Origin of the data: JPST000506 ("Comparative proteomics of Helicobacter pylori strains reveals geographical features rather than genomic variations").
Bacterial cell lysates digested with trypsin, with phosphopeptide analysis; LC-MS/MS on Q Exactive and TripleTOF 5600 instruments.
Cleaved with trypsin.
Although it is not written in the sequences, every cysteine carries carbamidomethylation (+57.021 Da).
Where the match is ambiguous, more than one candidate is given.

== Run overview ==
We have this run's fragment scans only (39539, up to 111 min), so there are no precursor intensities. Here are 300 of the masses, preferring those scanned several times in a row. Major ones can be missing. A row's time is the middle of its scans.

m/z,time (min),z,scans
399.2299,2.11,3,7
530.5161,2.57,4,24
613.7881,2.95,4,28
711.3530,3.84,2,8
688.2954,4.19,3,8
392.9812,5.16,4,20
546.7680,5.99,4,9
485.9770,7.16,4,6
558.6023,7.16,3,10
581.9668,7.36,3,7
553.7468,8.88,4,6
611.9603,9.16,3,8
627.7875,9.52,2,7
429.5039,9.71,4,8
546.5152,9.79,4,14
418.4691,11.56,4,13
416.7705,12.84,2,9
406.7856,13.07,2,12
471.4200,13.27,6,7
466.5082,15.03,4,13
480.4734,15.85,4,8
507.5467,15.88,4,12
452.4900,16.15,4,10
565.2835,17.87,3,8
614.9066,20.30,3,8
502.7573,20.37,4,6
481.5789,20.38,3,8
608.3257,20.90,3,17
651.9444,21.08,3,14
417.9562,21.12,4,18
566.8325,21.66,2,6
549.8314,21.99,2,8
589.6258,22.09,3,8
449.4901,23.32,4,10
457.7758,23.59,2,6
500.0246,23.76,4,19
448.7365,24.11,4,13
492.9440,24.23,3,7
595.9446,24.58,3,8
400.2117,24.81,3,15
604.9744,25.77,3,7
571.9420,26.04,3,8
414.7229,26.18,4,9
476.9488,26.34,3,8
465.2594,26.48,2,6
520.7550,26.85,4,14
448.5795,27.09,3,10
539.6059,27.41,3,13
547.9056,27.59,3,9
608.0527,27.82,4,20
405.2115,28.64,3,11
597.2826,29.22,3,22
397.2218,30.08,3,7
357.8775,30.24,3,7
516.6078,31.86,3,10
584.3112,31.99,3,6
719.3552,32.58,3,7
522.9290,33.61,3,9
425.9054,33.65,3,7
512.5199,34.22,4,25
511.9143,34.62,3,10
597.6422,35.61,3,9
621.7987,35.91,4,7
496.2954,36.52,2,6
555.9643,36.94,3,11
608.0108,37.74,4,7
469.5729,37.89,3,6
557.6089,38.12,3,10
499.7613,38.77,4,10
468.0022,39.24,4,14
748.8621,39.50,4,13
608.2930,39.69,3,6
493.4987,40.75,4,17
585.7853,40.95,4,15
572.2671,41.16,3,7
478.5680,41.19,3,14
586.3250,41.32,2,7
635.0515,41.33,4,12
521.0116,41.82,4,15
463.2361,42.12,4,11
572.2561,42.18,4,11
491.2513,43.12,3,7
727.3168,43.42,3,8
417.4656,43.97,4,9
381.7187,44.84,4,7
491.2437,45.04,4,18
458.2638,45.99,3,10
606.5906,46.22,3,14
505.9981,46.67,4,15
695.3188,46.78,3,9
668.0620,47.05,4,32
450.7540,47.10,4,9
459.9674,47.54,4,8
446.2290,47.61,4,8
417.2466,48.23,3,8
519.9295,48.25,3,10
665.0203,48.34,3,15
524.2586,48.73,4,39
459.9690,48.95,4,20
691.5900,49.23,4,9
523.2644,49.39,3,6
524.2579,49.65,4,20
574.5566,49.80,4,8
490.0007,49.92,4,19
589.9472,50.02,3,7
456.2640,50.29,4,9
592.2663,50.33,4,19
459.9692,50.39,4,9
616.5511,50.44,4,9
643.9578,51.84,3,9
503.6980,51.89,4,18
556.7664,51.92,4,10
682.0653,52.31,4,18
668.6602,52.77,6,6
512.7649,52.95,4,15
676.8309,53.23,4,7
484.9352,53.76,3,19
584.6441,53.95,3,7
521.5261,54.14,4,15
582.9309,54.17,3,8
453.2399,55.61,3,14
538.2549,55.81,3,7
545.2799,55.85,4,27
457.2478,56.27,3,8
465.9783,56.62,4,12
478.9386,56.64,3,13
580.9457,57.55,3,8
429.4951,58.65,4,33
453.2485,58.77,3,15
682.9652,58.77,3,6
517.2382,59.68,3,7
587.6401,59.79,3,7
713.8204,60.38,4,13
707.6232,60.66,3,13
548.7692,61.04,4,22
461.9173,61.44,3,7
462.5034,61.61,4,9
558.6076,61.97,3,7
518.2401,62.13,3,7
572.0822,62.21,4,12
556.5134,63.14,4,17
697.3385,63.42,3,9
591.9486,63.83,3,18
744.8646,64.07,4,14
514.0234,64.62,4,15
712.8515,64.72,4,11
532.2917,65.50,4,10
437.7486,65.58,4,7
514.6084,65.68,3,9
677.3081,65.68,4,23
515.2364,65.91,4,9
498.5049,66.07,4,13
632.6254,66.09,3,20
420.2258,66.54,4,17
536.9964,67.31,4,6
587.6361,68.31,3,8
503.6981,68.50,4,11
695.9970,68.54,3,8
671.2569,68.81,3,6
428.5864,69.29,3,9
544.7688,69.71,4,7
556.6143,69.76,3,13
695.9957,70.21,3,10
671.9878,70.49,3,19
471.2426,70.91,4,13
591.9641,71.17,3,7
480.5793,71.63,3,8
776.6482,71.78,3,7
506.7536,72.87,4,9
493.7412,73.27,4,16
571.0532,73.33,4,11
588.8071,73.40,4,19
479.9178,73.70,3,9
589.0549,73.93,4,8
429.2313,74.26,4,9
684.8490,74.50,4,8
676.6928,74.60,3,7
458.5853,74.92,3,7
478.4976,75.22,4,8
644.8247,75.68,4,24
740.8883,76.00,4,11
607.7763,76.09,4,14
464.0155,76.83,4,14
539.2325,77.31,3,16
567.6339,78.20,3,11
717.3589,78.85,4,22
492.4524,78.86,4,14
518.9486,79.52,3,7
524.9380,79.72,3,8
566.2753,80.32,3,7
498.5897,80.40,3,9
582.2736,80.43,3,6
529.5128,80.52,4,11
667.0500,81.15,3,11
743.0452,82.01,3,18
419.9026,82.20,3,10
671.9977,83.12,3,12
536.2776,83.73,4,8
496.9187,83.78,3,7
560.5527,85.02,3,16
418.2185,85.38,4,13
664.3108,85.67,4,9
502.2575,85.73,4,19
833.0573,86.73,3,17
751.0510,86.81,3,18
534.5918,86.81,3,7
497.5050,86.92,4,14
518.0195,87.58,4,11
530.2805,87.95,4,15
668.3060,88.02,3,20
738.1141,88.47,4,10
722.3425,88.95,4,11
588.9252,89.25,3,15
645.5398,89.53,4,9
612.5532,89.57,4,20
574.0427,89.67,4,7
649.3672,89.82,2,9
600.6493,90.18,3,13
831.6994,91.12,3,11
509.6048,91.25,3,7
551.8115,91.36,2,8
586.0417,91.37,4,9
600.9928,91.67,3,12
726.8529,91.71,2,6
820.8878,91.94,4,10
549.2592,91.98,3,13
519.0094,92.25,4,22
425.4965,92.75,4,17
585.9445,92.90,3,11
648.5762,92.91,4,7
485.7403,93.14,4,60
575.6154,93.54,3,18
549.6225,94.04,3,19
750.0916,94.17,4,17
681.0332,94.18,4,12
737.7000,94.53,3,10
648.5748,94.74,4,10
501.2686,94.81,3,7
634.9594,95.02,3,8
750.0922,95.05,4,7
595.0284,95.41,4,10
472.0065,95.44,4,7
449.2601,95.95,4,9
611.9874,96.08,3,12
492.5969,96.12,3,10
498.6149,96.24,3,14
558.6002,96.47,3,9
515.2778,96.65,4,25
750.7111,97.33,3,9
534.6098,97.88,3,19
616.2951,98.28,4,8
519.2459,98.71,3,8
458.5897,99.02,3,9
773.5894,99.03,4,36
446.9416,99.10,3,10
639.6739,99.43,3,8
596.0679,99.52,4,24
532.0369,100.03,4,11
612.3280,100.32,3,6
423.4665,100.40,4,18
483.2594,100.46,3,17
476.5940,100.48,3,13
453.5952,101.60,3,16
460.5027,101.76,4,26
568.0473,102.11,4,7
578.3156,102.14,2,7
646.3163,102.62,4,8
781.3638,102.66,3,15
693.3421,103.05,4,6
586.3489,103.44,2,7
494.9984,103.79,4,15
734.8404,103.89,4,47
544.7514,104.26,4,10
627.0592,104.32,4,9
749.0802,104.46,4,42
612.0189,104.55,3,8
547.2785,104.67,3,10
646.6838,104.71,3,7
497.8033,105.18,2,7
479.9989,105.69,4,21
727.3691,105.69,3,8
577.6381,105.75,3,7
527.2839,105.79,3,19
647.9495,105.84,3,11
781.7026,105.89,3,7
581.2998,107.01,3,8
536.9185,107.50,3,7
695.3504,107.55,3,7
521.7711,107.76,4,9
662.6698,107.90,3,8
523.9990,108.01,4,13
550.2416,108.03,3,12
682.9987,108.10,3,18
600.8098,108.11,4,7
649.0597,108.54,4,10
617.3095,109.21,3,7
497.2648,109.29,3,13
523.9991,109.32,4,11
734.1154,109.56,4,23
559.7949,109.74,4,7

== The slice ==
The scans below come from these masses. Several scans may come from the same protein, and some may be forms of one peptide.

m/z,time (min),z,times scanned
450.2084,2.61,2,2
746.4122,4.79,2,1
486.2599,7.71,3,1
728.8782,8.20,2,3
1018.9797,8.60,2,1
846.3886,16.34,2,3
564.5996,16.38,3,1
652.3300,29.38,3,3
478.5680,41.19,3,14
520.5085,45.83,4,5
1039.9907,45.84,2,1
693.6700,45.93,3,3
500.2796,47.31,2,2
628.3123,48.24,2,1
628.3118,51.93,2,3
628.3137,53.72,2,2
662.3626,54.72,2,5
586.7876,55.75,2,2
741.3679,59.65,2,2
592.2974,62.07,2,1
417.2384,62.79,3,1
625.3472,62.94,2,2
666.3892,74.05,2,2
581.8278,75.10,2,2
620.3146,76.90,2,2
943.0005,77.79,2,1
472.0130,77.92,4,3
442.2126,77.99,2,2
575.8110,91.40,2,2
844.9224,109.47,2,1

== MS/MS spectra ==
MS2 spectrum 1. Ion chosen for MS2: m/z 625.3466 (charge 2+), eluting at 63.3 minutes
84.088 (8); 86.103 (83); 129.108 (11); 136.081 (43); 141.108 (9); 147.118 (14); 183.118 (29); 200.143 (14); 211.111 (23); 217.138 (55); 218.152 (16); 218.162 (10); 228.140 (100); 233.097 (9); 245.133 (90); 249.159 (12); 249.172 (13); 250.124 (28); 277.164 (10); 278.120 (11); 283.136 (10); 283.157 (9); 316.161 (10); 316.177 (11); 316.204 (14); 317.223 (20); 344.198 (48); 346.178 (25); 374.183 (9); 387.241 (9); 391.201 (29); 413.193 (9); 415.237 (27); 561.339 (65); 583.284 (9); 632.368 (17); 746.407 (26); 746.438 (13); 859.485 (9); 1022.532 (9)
Ions assigned: 147.118: y1, 218.152: y2, 317.223: y3, 561.339: y5, 632.368: y6, 746.407: y7, 859.485: y8, 1022.532: y9, 228.140: b2, 391.201: b3, 211.111: b2-NH3, 374.183: b3-NH3, 200.143: a2, 283.136: internal-NAP, 316.161: internal-APF, 344.198: internal-PFV, 415.237: internal-APFV
Rank 1: INYINAPFVAK
Certainty: 99%
Source protein: D-3-phosphoglycerate dehydrogenase (F7218_05910, A0A1Q9G2Z5)

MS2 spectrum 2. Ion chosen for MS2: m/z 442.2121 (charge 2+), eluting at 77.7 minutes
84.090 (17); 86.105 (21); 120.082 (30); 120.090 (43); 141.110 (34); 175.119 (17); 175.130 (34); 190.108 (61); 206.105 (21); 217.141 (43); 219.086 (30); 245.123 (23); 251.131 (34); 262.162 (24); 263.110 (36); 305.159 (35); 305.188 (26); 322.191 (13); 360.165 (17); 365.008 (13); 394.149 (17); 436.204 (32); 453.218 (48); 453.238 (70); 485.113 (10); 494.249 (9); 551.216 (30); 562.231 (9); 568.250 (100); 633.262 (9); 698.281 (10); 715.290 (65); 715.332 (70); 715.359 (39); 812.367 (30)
Ions assigned: 175.119: y1, 322.191: y2, 453.238: y3, 568.250: y4, 715.332: y5, 812.367: y6, 562.231: b5, 305.159: y2-NH3, 436.204: y3-NH3, 551.216: y4-NH3, 698.281: y5-NH3, 394.149: internal-FDM, 120.082: imm F
Rank 1: APFDMFR
Certainty: 99%
Source protein: Chaperone protein HtpG (htpG, P56116)

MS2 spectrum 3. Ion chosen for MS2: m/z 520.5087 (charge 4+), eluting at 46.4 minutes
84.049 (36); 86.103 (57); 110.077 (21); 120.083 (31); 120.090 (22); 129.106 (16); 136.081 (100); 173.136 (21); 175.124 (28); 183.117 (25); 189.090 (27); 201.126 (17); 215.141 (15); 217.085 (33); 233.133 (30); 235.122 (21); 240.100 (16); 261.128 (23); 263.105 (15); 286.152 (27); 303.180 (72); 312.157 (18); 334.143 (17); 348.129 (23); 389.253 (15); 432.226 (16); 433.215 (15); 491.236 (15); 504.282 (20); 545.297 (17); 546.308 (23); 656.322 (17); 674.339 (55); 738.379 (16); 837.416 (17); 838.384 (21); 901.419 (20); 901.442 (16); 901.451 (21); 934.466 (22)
Ions assigned: 491.236: y5, 837.416: y8, 901.419: b9, 201.126: y2-NH3, 120.083: imm F
Rank 1: GSSHPHALNLPMQAFDASAK
Certainty: 60%
Source protein: D-3-phosphoglycerate dehydrogenase (F7218_05910, A0A1Q9G2Z5), if the peptide is right
Probably mixed in: ISEMYPYEIEQR (3+, m/z 519.92): 303.180: y2, 432.226: y3, 545.297: y4, 674.339: y5, 934.466: y7

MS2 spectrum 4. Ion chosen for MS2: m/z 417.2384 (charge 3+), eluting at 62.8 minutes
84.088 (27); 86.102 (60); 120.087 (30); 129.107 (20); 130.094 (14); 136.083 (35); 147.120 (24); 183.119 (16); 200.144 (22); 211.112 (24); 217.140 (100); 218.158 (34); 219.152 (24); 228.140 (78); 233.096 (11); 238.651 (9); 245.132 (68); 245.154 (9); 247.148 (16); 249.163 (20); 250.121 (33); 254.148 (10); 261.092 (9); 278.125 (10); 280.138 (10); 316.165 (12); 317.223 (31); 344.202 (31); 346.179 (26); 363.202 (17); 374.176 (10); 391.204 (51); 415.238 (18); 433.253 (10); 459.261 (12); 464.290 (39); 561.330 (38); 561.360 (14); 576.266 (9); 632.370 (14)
The same neutral mass as scan 1, in a different charge state. The peaks in common include that scan's b2, b3, y1, y2, y3, y5 and y6.
Ions assigned: 147.120: y1, 218.158: y2, 317.223: y3, 464.290: y4, 561.330: y5, 632.370: y6, 228.140: b2, 391.204: b3, 129.107: y1-H2O, 211.112: b2-NH3, 374.176: b3-NH3, 200.144: a2, 363.202: a3, 316.165: internal-APF, 344.202: internal-PFV, 415.238: internal-APFV
Rank 1: INYINAPFVAK
Certainty: 99%
Source protein: D-3-phosphoglycerate dehydrogenase (F7218_05910, A0A1Q9G2Z5)

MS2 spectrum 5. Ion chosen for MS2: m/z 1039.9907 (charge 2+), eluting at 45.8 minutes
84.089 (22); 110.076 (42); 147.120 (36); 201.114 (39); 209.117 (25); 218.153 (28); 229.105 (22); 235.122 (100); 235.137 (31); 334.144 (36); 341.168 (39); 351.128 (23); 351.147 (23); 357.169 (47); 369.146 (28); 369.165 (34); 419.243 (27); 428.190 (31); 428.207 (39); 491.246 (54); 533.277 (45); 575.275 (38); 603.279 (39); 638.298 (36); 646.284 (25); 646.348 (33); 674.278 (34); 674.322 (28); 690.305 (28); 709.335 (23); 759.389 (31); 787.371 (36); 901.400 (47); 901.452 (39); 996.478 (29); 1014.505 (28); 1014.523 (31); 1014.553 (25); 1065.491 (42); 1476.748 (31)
Ions assigned: 218.153: y2, 491.246: y5, 638.298: y6, 709.335: y7, 1065.491: y10, 533.277: y10(2+), 1476.748: y14, 369.146: b4, 603.279: b6, 674.322: b7, 787.371: b8, 901.452: b9, 1014.505: b10, 351.147: b4-H2O, 996.478: b10-H2O, 575.275: a6, 759.389: a8, 334.144: internal-AFD, 419.243: internal-PHAL, 428.190: internal-PMQA
Rank 1: GSSHPHALNLPMQAFDASAK
Certainty: 99%
Source protein: D-3-phosphoglycerate dehydrogenase (F7218_05910, A0A1Q9G2Z5)

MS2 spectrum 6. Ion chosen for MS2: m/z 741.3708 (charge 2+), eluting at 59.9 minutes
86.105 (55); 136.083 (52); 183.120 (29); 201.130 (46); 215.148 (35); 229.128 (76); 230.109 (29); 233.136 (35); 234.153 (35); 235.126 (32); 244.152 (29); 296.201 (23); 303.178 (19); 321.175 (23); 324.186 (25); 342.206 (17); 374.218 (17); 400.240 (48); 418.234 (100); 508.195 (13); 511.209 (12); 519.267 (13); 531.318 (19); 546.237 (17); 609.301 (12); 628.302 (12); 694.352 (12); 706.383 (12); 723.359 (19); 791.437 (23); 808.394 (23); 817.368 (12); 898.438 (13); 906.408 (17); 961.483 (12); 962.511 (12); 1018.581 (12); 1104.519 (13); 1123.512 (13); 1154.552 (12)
Ions assigned: 418.234: y4, 531.318: y5, 791.437: y7, 342.206: b3
Rank 1: EVLAYDPYIPSSK
Certainty: 99%
Source protein: D-3-phosphoglycerate dehydrogenase (F7218_05910, A0A1Q9G2Z5)

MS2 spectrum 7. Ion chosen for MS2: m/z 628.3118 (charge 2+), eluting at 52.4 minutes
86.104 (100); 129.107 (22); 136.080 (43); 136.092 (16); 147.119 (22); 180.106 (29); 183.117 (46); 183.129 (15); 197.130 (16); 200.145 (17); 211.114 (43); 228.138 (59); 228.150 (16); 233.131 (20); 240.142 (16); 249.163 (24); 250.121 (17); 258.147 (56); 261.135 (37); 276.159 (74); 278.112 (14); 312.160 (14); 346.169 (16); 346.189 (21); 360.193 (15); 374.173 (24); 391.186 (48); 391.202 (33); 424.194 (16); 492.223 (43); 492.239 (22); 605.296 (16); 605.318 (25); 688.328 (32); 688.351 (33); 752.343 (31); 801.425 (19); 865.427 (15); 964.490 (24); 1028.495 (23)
Ions assigned: 147.119: y1, 276.159: y2, 391.186: y3, 492.223: y4, 605.318: y5, 752.343: y6, 1028.495: y8, 228.138: b2, 391.202: b3, 865.427: b7, 258.147: y2-H2O, 688.351: y6-CH4SO, 211.114: b2-NH3, 374.173: b3-NH3, 200.145: a2, 250.121: internal-NY-CO, 278.112: internal-NY, 424.194: internal-YLM(+15.99)
Rank 1: LNYLM(+15.99)LTDEK
Certainty: 99%
Source protein: Chaperone protein HtpG (htpG, P56116)

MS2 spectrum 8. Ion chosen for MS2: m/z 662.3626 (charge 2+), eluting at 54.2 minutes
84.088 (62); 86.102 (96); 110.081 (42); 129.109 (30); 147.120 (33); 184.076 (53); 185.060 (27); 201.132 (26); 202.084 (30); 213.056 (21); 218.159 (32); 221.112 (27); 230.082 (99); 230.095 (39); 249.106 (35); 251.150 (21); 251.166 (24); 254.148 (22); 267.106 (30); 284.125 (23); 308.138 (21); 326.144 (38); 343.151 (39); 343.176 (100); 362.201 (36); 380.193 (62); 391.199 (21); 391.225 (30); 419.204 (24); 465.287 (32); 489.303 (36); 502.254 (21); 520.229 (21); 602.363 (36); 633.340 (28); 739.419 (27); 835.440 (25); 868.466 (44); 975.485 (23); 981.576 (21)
Ions assigned: 489.303: y5, 739.419: y7, 868.466: y8, 981.576: y9, 230.082: b2, 343.151: b3, 835.440: b7, 213.056: b2-NH3, 326.144: b3-NH3, 975.485: b9-H2O, 202.084: a2, 380.193: internal-IEH
Rank 1: NDLIEHLGTIAK
Certainty: 90%
Source protein: Chaperone protein HtpG (htpG, P56116)

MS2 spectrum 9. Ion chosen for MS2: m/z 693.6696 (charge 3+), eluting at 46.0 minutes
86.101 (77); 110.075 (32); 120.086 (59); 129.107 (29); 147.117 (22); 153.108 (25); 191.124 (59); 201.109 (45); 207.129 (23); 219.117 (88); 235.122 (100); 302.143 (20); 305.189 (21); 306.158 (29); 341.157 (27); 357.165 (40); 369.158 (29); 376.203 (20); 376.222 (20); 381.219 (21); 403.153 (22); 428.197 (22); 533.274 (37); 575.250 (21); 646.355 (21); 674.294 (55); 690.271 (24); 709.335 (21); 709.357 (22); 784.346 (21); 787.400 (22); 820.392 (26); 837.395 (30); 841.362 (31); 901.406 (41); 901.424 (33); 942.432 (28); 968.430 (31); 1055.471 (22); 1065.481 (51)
Ions assigned: 147.117: y1, 305.189: y3, 376.222: y4, 709.357: y7, 837.395: y8, 968.430: y9, 1065.481: y10, 533.274: y10(2+), 369.158: b4, 302.143: b6(2+), 674.294: b7, 787.400: b8, 901.424: b9, 820.392: y8-NH3, 341.157: a4, 306.158: internal-PHA, 357.165: internal-PMQ, 428.197: internal-PMQA, 110.075: imm H
Rank 1: GSSHPHALNLPMQAFDASAK
Certainty: 99%
Source protein: D-3-phosphoglycerate dehydrogenase (F7218_05910, A0A1Q9G2Z5)

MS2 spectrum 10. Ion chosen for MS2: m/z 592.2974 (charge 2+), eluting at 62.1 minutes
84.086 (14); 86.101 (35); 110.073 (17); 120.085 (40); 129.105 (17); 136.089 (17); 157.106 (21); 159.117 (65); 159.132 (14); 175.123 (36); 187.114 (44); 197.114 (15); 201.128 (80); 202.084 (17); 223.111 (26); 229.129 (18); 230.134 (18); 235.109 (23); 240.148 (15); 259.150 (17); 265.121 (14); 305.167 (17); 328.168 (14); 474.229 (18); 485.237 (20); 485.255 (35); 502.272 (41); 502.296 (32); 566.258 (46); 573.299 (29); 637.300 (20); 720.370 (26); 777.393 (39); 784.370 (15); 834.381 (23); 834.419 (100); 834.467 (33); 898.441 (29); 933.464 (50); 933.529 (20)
Ions assigned: 175.123: y1, 566.258: y4, 637.300: y5, 784.370: y6, 898.441: y8, 187.114: b2, 157.106: y1-H2O, 502.272: y4-CH4SO, 834.419: y8-CH4SO, 159.117: a2
Rank 1: SVVGGFAPFM(+15.99)R
Certainty: 99%
Source protein: 7-alpha-hydroxysteroid dehydrogenase (fabL, A0A0B2E5V3)

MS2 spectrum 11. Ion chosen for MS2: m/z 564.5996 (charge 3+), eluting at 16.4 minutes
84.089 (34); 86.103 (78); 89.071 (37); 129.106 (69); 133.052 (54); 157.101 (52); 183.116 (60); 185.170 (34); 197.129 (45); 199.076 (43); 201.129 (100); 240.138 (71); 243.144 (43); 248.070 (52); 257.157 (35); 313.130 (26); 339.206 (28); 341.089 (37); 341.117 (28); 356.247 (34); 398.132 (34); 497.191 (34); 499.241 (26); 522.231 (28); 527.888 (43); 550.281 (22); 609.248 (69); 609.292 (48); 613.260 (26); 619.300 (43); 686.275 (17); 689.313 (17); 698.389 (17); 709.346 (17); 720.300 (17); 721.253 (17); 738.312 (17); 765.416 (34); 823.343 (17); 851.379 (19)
Ions assigned: 522.231: y4, 609.248: y5, 738.312: y6, 851.379: y7, 499.241: b6, 257.157: y2-H2O, 720.300: y6-H2O, 721.253: y6-NH3, 709.346: b8-NH3
Rank 1: AGVGVDNIDLESCSQK
Certainty: 90%
Source protein: D-3-phosphoglycerate dehydrogenase (F7218_05910, A0A1Q9G2Z5)

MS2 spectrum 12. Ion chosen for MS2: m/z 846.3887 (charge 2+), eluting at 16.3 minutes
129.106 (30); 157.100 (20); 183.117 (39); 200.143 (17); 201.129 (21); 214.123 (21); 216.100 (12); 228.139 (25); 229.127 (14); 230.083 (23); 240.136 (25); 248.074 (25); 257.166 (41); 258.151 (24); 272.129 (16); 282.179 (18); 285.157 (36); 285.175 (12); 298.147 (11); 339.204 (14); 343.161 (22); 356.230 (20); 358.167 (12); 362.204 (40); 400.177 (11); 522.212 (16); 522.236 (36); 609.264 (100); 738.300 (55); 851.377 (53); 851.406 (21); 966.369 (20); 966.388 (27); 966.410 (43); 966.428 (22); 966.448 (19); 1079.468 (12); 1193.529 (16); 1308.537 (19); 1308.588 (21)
Ions assigned: 362.204: y3, 522.236: y4, 609.264: y5, 738.300: y6, 851.406: y7, 966.428: y8, 1079.468: y9, 1193.529: y10, 1308.588: y11, 228.139: b3, 285.157: b4, 257.166: y2-H2O, 258.151: y2-NH3, 200.143: a3, 157.100: internal-GV, 214.123: internal-GVG, 216.100: internal-SQ, 248.074: internal-SC, 272.129: internal-GVD, 343.161: internal-DNI, 358.167: internal-DLE
Rank 1: AGVGVDNIDLESCSQK
Certainty: 99%
Source protein: D-3-phosphoglycerate dehydrogenase (F7218_05910, A0A1Q9G2Z5)

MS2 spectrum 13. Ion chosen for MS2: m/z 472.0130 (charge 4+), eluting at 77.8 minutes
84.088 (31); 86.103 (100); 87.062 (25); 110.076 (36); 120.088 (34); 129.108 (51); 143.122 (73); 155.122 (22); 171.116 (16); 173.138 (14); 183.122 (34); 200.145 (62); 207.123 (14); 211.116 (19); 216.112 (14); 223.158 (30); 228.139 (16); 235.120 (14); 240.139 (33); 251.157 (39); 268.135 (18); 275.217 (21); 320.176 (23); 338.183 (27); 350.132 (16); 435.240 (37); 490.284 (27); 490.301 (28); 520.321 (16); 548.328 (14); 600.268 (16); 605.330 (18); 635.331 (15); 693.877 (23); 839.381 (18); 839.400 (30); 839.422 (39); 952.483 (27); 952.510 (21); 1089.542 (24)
Ions assigned: 275.217: y2, 490.301: y4, 605.330: y5, 839.422: y7, 952.510: y8, 1089.542: y9, 693.877: y12(2+), 171.116: b2, 268.135: b3-NH3, 143.122: a2, 320.176: internal-SIH-H2O, 338.183: internal-SIH, 350.132: internal-SFD, 435.240: internal-PSIH, 548.328: internal-PSIHL
Rank 1: GLNITPSIHLSFDSQKK
Certainty: 99%
Source protein: a variant or close relative of Chaperone protein HtpG (htpG, P56116)

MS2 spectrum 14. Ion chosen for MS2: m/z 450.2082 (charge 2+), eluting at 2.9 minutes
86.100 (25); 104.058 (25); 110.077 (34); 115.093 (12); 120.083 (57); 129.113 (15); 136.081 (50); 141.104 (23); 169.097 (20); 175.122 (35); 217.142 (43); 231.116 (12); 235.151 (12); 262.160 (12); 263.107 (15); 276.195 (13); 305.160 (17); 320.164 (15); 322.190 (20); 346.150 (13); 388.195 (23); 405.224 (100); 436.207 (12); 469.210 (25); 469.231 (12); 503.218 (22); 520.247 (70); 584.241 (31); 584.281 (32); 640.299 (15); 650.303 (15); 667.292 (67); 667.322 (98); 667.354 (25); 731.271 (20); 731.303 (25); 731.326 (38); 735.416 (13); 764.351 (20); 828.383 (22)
Relative to scan 2, the neutral mass is about 15.99 Da heavier. The peaks in common include that scan's y1 and y2. Moved by the same mass: that scan's y3 to 469.231, y4 to 584.241, y5 to 731.326.
Ions assigned: 175.122: y1, 322.190: y2, 469.231: y3, 584.241: y4, 731.326: y5, 828.383: y6, 169.097: b2, 305.160: y2-NH3, 405.224: y3-CH4SO, 667.322: y5-CH4SO, 141.104: a2, 120.083: imm F, 129.113: imm R
Rank 1: APFDM(+15.99)FR
Certainty: 99%
Source protein: Chaperone protein HtpG (htpG, P56116)

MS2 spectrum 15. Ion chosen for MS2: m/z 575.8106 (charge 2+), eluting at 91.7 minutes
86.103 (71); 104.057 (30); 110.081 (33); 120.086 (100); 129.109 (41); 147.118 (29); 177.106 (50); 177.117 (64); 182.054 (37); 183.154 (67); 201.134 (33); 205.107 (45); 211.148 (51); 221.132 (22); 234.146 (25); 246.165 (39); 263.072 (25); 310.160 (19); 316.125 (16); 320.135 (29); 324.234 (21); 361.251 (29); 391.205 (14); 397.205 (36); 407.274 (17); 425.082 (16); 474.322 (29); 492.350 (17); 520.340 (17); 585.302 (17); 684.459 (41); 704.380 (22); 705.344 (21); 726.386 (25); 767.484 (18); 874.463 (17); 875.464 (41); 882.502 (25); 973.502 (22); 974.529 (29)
Ions assigned: 147.118: y1, 361.251: y3, 474.322: y4, 684.459: y6, 205.107: b2, 320.135: b3, 726.386: b7-CH4SO, 177.106: a2, 104.057: imm M
Rank 1: GFDM(+15.99)PLLTLK
Certainty: 99%
Source protein: 3'-5' exonuclease (C2842_03540, A0AAC8SBB1)

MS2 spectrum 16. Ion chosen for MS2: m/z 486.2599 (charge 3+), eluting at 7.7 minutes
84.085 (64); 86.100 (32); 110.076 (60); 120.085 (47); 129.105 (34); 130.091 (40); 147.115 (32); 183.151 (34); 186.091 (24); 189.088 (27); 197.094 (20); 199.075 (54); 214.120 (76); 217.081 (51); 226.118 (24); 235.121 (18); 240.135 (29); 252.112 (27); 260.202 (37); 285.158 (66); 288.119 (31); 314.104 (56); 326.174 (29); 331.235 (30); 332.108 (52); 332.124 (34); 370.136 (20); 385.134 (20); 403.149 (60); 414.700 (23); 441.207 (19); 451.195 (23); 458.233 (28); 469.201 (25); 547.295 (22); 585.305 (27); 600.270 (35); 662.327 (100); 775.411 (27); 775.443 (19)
Ions assigned: 147.115: y1, 260.202: y2, 331.235: y3, 547.295: y5, 662.327: y6, 775.411: y7, 214.120: b2, 285.158: b3, 585.305: b7, 129.105: y1-H2O, 130.091: y1-NH3, 197.094: b2-NH3, 288.119: internal-TDA, 314.104: internal-DTD-H2O, 326.174: internal-PID, 332.108: internal-DTD, 403.149: internal-DTDA, 86.100: imm L/I
Rank 1: VNAVSGGPIDTDALK
Certainty: 99%
Source protein: 7-alpha-hydroxysteroid dehydrogenase (fabL, A0A0B2E5V3)

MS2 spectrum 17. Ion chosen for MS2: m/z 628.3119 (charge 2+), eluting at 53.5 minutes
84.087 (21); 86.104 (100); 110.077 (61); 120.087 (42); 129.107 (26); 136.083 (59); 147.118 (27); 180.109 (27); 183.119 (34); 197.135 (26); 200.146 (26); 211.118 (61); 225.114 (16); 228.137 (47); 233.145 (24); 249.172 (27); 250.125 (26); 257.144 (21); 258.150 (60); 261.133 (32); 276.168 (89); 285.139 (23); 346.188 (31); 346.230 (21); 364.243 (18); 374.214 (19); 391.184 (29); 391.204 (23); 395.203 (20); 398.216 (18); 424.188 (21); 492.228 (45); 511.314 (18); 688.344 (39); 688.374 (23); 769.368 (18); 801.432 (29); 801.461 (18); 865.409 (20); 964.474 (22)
The same precursor as scan 7. Recurring here: scan 7's b2, b3, y1, y3 and y4.
Ions assigned: 147.118: y1, 276.168: y2, 391.184: y3, 492.228: y4, 865.409: y7, 228.137: b2, 391.204: b3, 258.150: y2-H2O, 801.432: y7-CH4SO, 211.118: b2-NH3, 801.461: b7-CH4SO, 200.146: a2, 374.214: internal-LM(+15.99)L, 424.188: internal-YLM(+15.99)
Rank 1: LNYLM(+15.99)LTDEK
Certainty: 99%
Source protein: Chaperone protein HtpG (htpG, P56116)

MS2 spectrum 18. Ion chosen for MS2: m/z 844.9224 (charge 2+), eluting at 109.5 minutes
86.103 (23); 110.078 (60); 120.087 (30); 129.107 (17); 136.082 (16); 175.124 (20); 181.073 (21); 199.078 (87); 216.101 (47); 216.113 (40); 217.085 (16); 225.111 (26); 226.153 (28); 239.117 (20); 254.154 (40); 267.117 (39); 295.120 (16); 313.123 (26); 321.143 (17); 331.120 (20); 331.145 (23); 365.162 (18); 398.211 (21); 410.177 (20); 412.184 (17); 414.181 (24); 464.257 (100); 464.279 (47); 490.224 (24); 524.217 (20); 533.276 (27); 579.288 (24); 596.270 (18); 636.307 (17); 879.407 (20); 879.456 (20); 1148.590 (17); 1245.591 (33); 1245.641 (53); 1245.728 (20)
Ions assigned: 175.124: y1, 464.257: y4, 579.288: y5, 636.307: y6, 879.456: y9, 1148.590: y12, 1245.641: y13, 216.101: b2, 331.120: b3, 199.078: b2-NH3, 313.123: b3-H2O, 524.217: b5-NH3, 254.154: internal-PGV
Rank 1: NTDIPGVIGSVGN(+0.98)AFAR
Certainty: 98%
Source protein: D-3-phosphoglycerate dehydrogenase (F7218_05910, A0A1Q9G2Z5)

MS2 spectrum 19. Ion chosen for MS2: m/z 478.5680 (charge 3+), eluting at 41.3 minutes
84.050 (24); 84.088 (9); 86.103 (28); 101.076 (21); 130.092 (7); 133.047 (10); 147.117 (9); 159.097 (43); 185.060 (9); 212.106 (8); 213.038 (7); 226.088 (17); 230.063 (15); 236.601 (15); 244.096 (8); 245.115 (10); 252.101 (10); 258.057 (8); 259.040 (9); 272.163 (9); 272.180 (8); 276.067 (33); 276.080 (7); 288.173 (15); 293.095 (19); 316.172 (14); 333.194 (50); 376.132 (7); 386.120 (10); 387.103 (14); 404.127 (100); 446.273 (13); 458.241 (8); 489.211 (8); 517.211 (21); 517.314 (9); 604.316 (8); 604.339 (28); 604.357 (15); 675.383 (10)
Ions assigned: 147.117: y1, 333.194: y2, 446.273: y3, 517.314: y4, 604.339: y5, 675.383: y6, 276.067: b2, 404.127: b3, 517.211: b4, 130.092: y1-NH3, 316.172: y2-NH3, 258.057: b2-H2O, 386.120: b3-H2O, 387.103: b3-NH3, 133.047: a1, 376.132: a3, 489.211: a4, 244.096: internal-DQ, 272.163: internal-SAL, 458.241: internal-SALW
Rank 1: CDQINQASALWK
Certainty: 99%
Source protein: a variant or close relative of Chaperone protein HtpG (htpG, P56116)

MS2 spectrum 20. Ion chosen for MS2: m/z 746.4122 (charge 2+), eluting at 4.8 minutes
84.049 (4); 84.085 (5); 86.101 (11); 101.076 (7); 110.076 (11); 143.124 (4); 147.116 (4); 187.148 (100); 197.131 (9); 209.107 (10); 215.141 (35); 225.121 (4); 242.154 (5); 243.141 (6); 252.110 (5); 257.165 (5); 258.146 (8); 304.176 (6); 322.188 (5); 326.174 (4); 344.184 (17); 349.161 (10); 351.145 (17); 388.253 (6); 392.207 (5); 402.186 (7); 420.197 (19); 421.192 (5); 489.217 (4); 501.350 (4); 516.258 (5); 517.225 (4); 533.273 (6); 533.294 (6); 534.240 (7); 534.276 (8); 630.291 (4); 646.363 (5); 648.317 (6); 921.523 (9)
Ions assigned: 147.116: y1, 388.253: y3, 501.350: y4, 921.523: y8, 215.141: b2, 344.184: b3, 257.165: y2-H2O, 258.146: y2-NH3, 197.131: b2-H2O, 326.174: b3-H2O, 187.148: a2, 209.107: internal-HA, 242.154: internal-LQ, 322.188: internal-HAI, 421.192: internal-PN(+0.98)HA, 534.276: internal-PN(+0.98)HAI
Rank 1: TLELNPN(+0.98)HAILQK
Certainty: 80%
Not ruled out: TLELNPNHAILQK at M+1, 5%
Source protein: Chaperone protein HtpG (htpG, P56116)

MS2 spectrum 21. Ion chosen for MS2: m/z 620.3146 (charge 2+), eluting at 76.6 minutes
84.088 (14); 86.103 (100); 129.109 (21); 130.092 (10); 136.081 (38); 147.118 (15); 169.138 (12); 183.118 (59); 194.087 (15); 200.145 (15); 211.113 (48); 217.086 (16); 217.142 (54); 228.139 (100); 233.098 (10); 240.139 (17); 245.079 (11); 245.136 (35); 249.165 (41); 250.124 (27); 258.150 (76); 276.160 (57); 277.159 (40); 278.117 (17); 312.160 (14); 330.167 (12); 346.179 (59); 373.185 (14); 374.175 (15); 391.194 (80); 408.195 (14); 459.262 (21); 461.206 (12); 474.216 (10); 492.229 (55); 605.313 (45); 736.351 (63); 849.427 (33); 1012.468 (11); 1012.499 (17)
Relative to scan 7, this peptide measures about 15.99 Da lighter. Shared peaks include that scan's b2, b3, y1, y2, y4 and y5. Moved by the same mass: that scan's b7 to 849.427, y6 to 736.351, y8 to 1012.499.
Ions assigned: 147.118: y1, 276.160: y2, 492.229: y4, 605.313: y5, 736.351: y6, 1012.499: y8, 228.139: b2, 391.194: b3, 849.427: b7, 258.150: y2-H2O, 474.216: y4-H2O, 211.113: b2-NH3, 373.185: b3-H2O, 374.175: b3-NH3, 200.145: a2, 245.079: internal-DE, 277.159: internal-YL, 278.117: internal-NY, 312.160: internal-LTD-H2O, 330.167: internal-LTD, 346.179: internal-MLT, 408.195: internal-YLM, 459.262: internal-LMLT, 461.206: internal-MLTD
Rank 1: LNYLMLTDEK
Certainty: 99%
Source protein: Chaperone protein HtpG (htpG, P56116)

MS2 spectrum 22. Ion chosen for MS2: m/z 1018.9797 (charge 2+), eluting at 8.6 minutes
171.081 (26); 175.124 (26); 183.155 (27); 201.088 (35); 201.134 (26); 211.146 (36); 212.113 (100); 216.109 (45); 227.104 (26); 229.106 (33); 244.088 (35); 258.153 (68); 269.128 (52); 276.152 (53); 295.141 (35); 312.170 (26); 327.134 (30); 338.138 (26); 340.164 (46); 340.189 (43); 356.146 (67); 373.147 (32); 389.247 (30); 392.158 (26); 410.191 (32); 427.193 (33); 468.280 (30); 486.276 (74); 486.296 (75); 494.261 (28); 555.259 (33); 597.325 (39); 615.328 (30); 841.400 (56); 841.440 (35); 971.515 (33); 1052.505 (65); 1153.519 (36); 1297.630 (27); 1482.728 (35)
Ions assigned: 276.152: y2, 389.247: y3, 486.296: y4, 615.328: y5, 841.440: y7, 1052.505: y9, 1482.728: y13, 427.193: b4, 555.259: b6, 258.153: y2-H2O, 468.280: y4-H2O, 597.325: y5-H2O, 295.141: b3-H2O, 269.128: internal-PNG, 338.138: internal-PEE-H2O, 340.164: internal-PNGA, 340.189: internal-EPL, 356.146: internal-PEE
Rank 1: TNPNGASLETPNPEEPLEK
Certainty: 90%
Source protein: Flagellar assembly protein FliH (BB432_02340, A0AAX0RJB1)

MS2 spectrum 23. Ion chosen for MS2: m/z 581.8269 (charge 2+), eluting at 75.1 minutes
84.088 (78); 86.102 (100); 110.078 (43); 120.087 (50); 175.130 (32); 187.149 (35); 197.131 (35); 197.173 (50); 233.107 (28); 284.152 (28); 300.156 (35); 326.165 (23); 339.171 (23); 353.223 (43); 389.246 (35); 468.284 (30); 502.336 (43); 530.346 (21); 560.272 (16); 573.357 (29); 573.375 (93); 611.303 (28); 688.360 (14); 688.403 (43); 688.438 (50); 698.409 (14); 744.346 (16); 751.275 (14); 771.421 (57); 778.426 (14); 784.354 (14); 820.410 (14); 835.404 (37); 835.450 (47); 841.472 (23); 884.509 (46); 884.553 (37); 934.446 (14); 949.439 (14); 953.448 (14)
Ions assigned: 502.336: y4, 573.375: y5, 688.403: y6, 197.131: b2-H2O, 300.156: internal-DAL
Rank 1: LTLM(+15.99)DALITR
Certainty: 99%
Source protein: D-3-phosphoglycerate dehydrogenase (F7218_05910, A0A1Q9G2Z5)

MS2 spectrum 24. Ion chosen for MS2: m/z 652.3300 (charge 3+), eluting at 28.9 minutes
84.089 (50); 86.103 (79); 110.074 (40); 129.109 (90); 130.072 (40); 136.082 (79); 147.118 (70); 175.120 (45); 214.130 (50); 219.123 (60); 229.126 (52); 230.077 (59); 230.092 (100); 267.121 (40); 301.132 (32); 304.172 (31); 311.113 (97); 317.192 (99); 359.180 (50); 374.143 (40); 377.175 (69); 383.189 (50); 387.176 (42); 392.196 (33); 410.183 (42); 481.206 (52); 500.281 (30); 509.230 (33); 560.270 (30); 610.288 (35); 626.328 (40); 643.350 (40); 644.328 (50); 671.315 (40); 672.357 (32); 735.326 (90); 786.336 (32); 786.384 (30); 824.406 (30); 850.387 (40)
Ions assigned: -
Rank 1: none found

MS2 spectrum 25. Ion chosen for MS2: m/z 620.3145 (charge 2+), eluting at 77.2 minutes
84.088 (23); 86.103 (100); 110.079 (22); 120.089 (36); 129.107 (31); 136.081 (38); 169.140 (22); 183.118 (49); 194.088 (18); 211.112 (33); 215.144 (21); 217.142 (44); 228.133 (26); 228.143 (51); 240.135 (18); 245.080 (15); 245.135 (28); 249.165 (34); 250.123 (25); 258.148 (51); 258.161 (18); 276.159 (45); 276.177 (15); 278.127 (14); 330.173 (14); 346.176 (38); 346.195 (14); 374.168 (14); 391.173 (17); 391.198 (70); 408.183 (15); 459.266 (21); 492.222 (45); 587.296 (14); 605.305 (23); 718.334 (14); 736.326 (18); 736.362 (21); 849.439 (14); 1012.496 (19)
Same precursor as scan 21. The peaks in common include that scan's b2, b3, b7, y2, y4, y5, y6 and y8.
Ions assigned: 276.159: y2, 391.173: y3, 492.222: y4, 605.305: y5, 736.362: y6, 1012.496: y8, 228.133: b2, 391.198: b3, 849.439: b7, 258.148: y2-H2O, 587.296: y5-H2O, 718.334: y6-H2O, 211.112: b2-NH3, 374.168: b3-NH3, 346.176: internal-MLT, 459.266: internal-LMLT
Rank 1: LNYLMLTDEK
Certainty: 99%
Source protein: Chaperone protein HtpG (htpG, P56116)

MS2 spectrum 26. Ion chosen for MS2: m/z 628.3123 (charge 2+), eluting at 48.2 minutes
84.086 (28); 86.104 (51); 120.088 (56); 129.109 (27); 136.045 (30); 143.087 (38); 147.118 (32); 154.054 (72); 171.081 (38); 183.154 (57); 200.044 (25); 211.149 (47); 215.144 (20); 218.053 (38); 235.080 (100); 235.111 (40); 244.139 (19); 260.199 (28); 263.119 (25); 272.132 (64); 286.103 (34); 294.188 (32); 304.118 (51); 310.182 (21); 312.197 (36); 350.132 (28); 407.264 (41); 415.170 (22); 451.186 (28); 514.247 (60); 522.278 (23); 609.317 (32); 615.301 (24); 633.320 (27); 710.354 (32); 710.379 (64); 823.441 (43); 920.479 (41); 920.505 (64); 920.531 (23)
Ions assigned: 147.118: y1, 260.199: y2, 407.264: y3, 522.278: y4, 609.317: y5, 710.379: y6, 823.441: y7, 920.505: y8, 235.080: b2, 415.170: b4-H2O, 286.103: internal-TSD-H2O, 304.118: internal-TSD, 350.132: internal-SDF, 451.186: internal-TSDF, 514.247: internal-PITSD
Rank 1: SM(+15.99)TPITSDFLK
Certainty: 99%
Source protein: D-3-phosphoglycerate dehydrogenase (F7218_05910, A0A1Q9G2Z5)

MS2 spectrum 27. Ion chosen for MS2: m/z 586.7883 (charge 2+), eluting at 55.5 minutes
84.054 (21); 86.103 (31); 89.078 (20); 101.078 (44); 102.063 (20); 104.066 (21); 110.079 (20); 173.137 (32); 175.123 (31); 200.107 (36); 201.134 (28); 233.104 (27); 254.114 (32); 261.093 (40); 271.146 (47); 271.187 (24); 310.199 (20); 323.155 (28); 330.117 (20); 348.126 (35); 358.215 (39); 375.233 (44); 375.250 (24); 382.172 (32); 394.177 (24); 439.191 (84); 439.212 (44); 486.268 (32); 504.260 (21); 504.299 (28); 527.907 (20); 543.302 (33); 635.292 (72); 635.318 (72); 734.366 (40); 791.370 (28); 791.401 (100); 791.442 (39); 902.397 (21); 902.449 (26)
Ions assigned: 175.123: y1, 375.233: y3, 504.260: y4, 635.318: y5, 734.366: y6, 791.401: y7, 254.114: b3, 382.172: b4, 439.191: b5, 358.215: y3-NH3, 486.268: y4-H2O, 902.449: y8-NH3, 348.126: internal-MES
Rank 1: (-17.03)-QAAQGVMESLR
Certainty: 99%
Source protein: D-3-phosphoglycerate dehydrogenase (F7218_05910, A0A1Q9G2Z5)

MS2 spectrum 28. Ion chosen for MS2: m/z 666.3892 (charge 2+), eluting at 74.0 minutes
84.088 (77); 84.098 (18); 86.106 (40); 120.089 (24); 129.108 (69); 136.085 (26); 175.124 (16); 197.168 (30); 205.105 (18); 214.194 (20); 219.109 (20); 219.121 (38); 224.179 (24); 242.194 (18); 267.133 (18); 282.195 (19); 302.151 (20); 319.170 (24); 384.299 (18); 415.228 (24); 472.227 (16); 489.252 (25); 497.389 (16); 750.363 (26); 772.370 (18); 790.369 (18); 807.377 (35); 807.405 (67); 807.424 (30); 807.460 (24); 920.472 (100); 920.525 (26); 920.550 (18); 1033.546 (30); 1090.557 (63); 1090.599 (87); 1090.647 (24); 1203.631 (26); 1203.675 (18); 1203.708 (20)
Ions assigned: 175.124: y1, 319.170: y3, 750.363: y7, 807.405: y8, 920.472: y9, 1033.546: y10, 1090.599: y11, 1203.675: y12, 242.194: b2, 302.151: y3-NH3, 415.228: y4-NH3, 790.369: y8-NH3, 224.179: b2-H2O, 214.194: a2
Rank 1: KLGIIGFGNIGSR
Certainty: 99%
Source protein: D-3-phosphoglycerate dehydrogenase (F7218_05910, A0A1Q9G2Z5)

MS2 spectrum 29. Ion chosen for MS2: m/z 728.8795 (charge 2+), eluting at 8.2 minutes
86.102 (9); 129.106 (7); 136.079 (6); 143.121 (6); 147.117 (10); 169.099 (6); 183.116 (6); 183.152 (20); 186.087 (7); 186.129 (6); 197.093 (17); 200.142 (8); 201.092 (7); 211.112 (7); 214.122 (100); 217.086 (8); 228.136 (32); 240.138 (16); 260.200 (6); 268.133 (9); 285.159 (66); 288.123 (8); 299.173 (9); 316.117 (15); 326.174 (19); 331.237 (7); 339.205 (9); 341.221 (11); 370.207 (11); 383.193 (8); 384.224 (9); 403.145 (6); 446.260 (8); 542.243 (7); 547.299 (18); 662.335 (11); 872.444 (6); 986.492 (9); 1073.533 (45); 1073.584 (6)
Same neutral mass as scan 16, at another charge and at about the same time. Shared peaks include scan 16's b2, b3, y1, y2, y3, y5 and y6.
Ions assigned: 147.117: y1, 260.200: y2, 331.237: y3, 446.260: y4, 547.299: y5, 662.335: y6, 872.444: y8, 986.492: y10, 1073.533: y11, 214.122: b2, 285.159: b3, 384.224: b4, 197.093: b2-NH3, 268.133: b3-NH3, 186.129: a2, 186.087: internal-NA, 217.086: internal-DT, 288.123: internal-TDA, 326.174: internal-PID, 383.193: internal-GPID, 403.145: internal-DTDA, 542.243: internal-PIDTD
Rank 1: VNAVSGGPIDTDALK
Certainty: 99%
Source protein: 7-alpha-hydroxysteroid dehydrogenase (fabL, A0A0B2E5V3)

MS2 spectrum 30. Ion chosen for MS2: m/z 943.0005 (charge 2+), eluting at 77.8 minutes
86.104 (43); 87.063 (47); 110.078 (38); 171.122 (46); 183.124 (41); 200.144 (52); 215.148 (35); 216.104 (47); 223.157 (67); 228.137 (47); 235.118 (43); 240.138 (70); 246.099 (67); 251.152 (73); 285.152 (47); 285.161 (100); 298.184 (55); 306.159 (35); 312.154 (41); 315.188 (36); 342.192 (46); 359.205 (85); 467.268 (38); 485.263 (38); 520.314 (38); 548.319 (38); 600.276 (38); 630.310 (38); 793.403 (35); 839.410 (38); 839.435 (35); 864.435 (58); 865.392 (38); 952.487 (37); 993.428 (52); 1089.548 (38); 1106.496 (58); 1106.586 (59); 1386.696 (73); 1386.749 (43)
Ions assigned: 839.435: y7, 952.487: y8, 1089.548: y9, 1386.749: y12, 285.152: b3, 467.268: b9(2+)
Rank 1: GLNITPSIHLSFDSQKK
Certainty: 90%
Source protein: a variant or close relative of Chaperone protein HtpG (htpG, P56116)

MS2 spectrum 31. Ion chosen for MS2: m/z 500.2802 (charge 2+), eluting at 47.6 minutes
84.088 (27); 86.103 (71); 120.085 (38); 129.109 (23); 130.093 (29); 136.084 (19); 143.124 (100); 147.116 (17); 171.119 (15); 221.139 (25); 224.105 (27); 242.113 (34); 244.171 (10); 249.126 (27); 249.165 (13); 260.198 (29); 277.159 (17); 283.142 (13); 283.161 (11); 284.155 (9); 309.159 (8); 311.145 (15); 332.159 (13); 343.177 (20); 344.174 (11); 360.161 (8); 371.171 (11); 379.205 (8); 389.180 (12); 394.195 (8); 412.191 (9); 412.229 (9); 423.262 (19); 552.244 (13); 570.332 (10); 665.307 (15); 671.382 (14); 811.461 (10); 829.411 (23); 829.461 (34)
Ions assigned: 147.116: y1, 260.198: y2, 423.262: y3, 570.332: y4, 671.382: y5, 829.461: y7, 171.119: b2, 277.159: y4-NH3(2+), 811.461: y7-H2O, 412.229: b5-H2O, 143.124: a2, 412.191: internal-TFY
Rank 1: GLGTTFYLK
Certainty: 99%
Source protein: Shikimate kinase (aroK, A0A293UHZ9)

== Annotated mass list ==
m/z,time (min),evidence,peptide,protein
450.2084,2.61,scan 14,APFDM(+15.99)FR,htpG
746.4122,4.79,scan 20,TLELNPN(+0.98)HAILQK (uncertain),htpG
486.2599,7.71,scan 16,VNAVSGGPIDTDALK,fabL
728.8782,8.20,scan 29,VNAVSGGPIDTDALK,fabL
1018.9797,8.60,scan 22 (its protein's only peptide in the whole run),TNPNGASLETPNPEEPLEK,Flagellar assembly protein FliH (A0AAX0RJB1) (rests on one peptide)
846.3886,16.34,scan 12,AGVGVDNIDLESCSQK,D-3-phosphoglycerate dehydrogenase (A0A1Q9G2Z5)
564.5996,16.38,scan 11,AGVGVDNIDLESCSQK,D-3-phosphoglycerate dehydrogenase (A0A1Q9G2Z5)
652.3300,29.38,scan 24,not assigned,-
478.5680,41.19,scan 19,CDQINQASALWK,a variant or close relative of htpG
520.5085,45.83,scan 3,GSSHPHALNLPMQAFDASAK (uncertain),"D-3-phosphoglycerate dehydrogenase (A0A1Q9G2Z5), if the peptide is right"
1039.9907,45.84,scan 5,GSSHPHALNLPMQAFDASAK,D-3-phosphoglycerate dehydrogenase (A0A1Q9G2Z5)
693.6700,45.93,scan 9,GSSHPHALNLPMQAFDASAK,D-3-phosphoglycerate dehydrogenase (A0A1Q9G2Z5)
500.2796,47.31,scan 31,GLGTTFYLK,aroK
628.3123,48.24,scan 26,SM(+15.99)TPITSDFLK,D-3-phosphoglycerate dehydrogenase (A0A1Q9G2Z5)
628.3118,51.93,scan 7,LNYLM(+15.99)LTDEK,htpG
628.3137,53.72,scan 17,LNYLM(+15.99)LTDEK,htpG
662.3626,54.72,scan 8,NDLIEHLGTIAK,htpG
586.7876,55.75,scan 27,(-17.03)-QAAQGVMESLR,D-3-phosphoglycerate dehydrogenase (A0A1Q9G2Z5)
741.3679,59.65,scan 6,EVLAYDPYIPSSK,D-3-phosphoglycerate dehydrogenase (A0A1Q9G2Z5)
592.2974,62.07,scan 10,SVVGGFAPFM(+15.99)R,fabL
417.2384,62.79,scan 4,INYINAPFVAK,D-3-phosphoglycerate dehydrogenase (A0A1Q9G2Z5)
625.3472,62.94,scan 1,INYINAPFVAK,D-3-phosphoglycerate dehydrogenase (A0A1Q9G2Z5)
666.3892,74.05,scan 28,KLGIIGFGNIGSR,D-3-phosphoglycerate dehydrogenase (A0A1Q9G2Z5)
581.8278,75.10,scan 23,LTLM(+15.99)DALITR,D-3-phosphoglycerate dehydrogenase (A0A1Q9G2Z5)
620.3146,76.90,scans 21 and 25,LNYLMLTDEK,htpG
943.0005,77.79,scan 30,GLNITPSIHLSFDSQKK,a variant or close relative of htpG
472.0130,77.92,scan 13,GLNITPSIHLSFDSQKK,a variant or close relative of htpG
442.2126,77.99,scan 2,APFDMFR,htpG
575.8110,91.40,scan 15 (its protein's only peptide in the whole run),GFDM(+15.99)PLLTLK,3'-5' exonuclease (A0AAC8SBB1) (rests on one peptide)
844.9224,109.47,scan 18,NTDIPGVIGSVGN(+0.98)AFAR,D-3-phosphoglycerate dehydrogenase (A0A1Q9G2Z5)

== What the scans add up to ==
- Scans 1, 4, 5, 6, 9, 11, 12, 18, 23, 26, 27 and 28: 9 peptides of D-3-phosphoglycerate dehydrogenase (F7218_05910, A0A1Q9G2Z5). These scans cover residues 41-61, 72-87, 144-156, 167-179, 295-325, 381-391 and 458-474 of its 524 residues. Scan 3 may belong here too.
- Scans 2, 7, 8, 13, 14, 17, 19, 20, 21, 25 and 30: 6 peptides of Chaperone protein HtpG (htpG, P56116) or of its close relatives.
- Scans 10, 16 and 29: 2 peptides of 7-alpha-hydroxysteroid dehydrogenase (fabL, A0A0B2E5V3). These scans cover residues 102-112 and 191-205 of its 262 residues.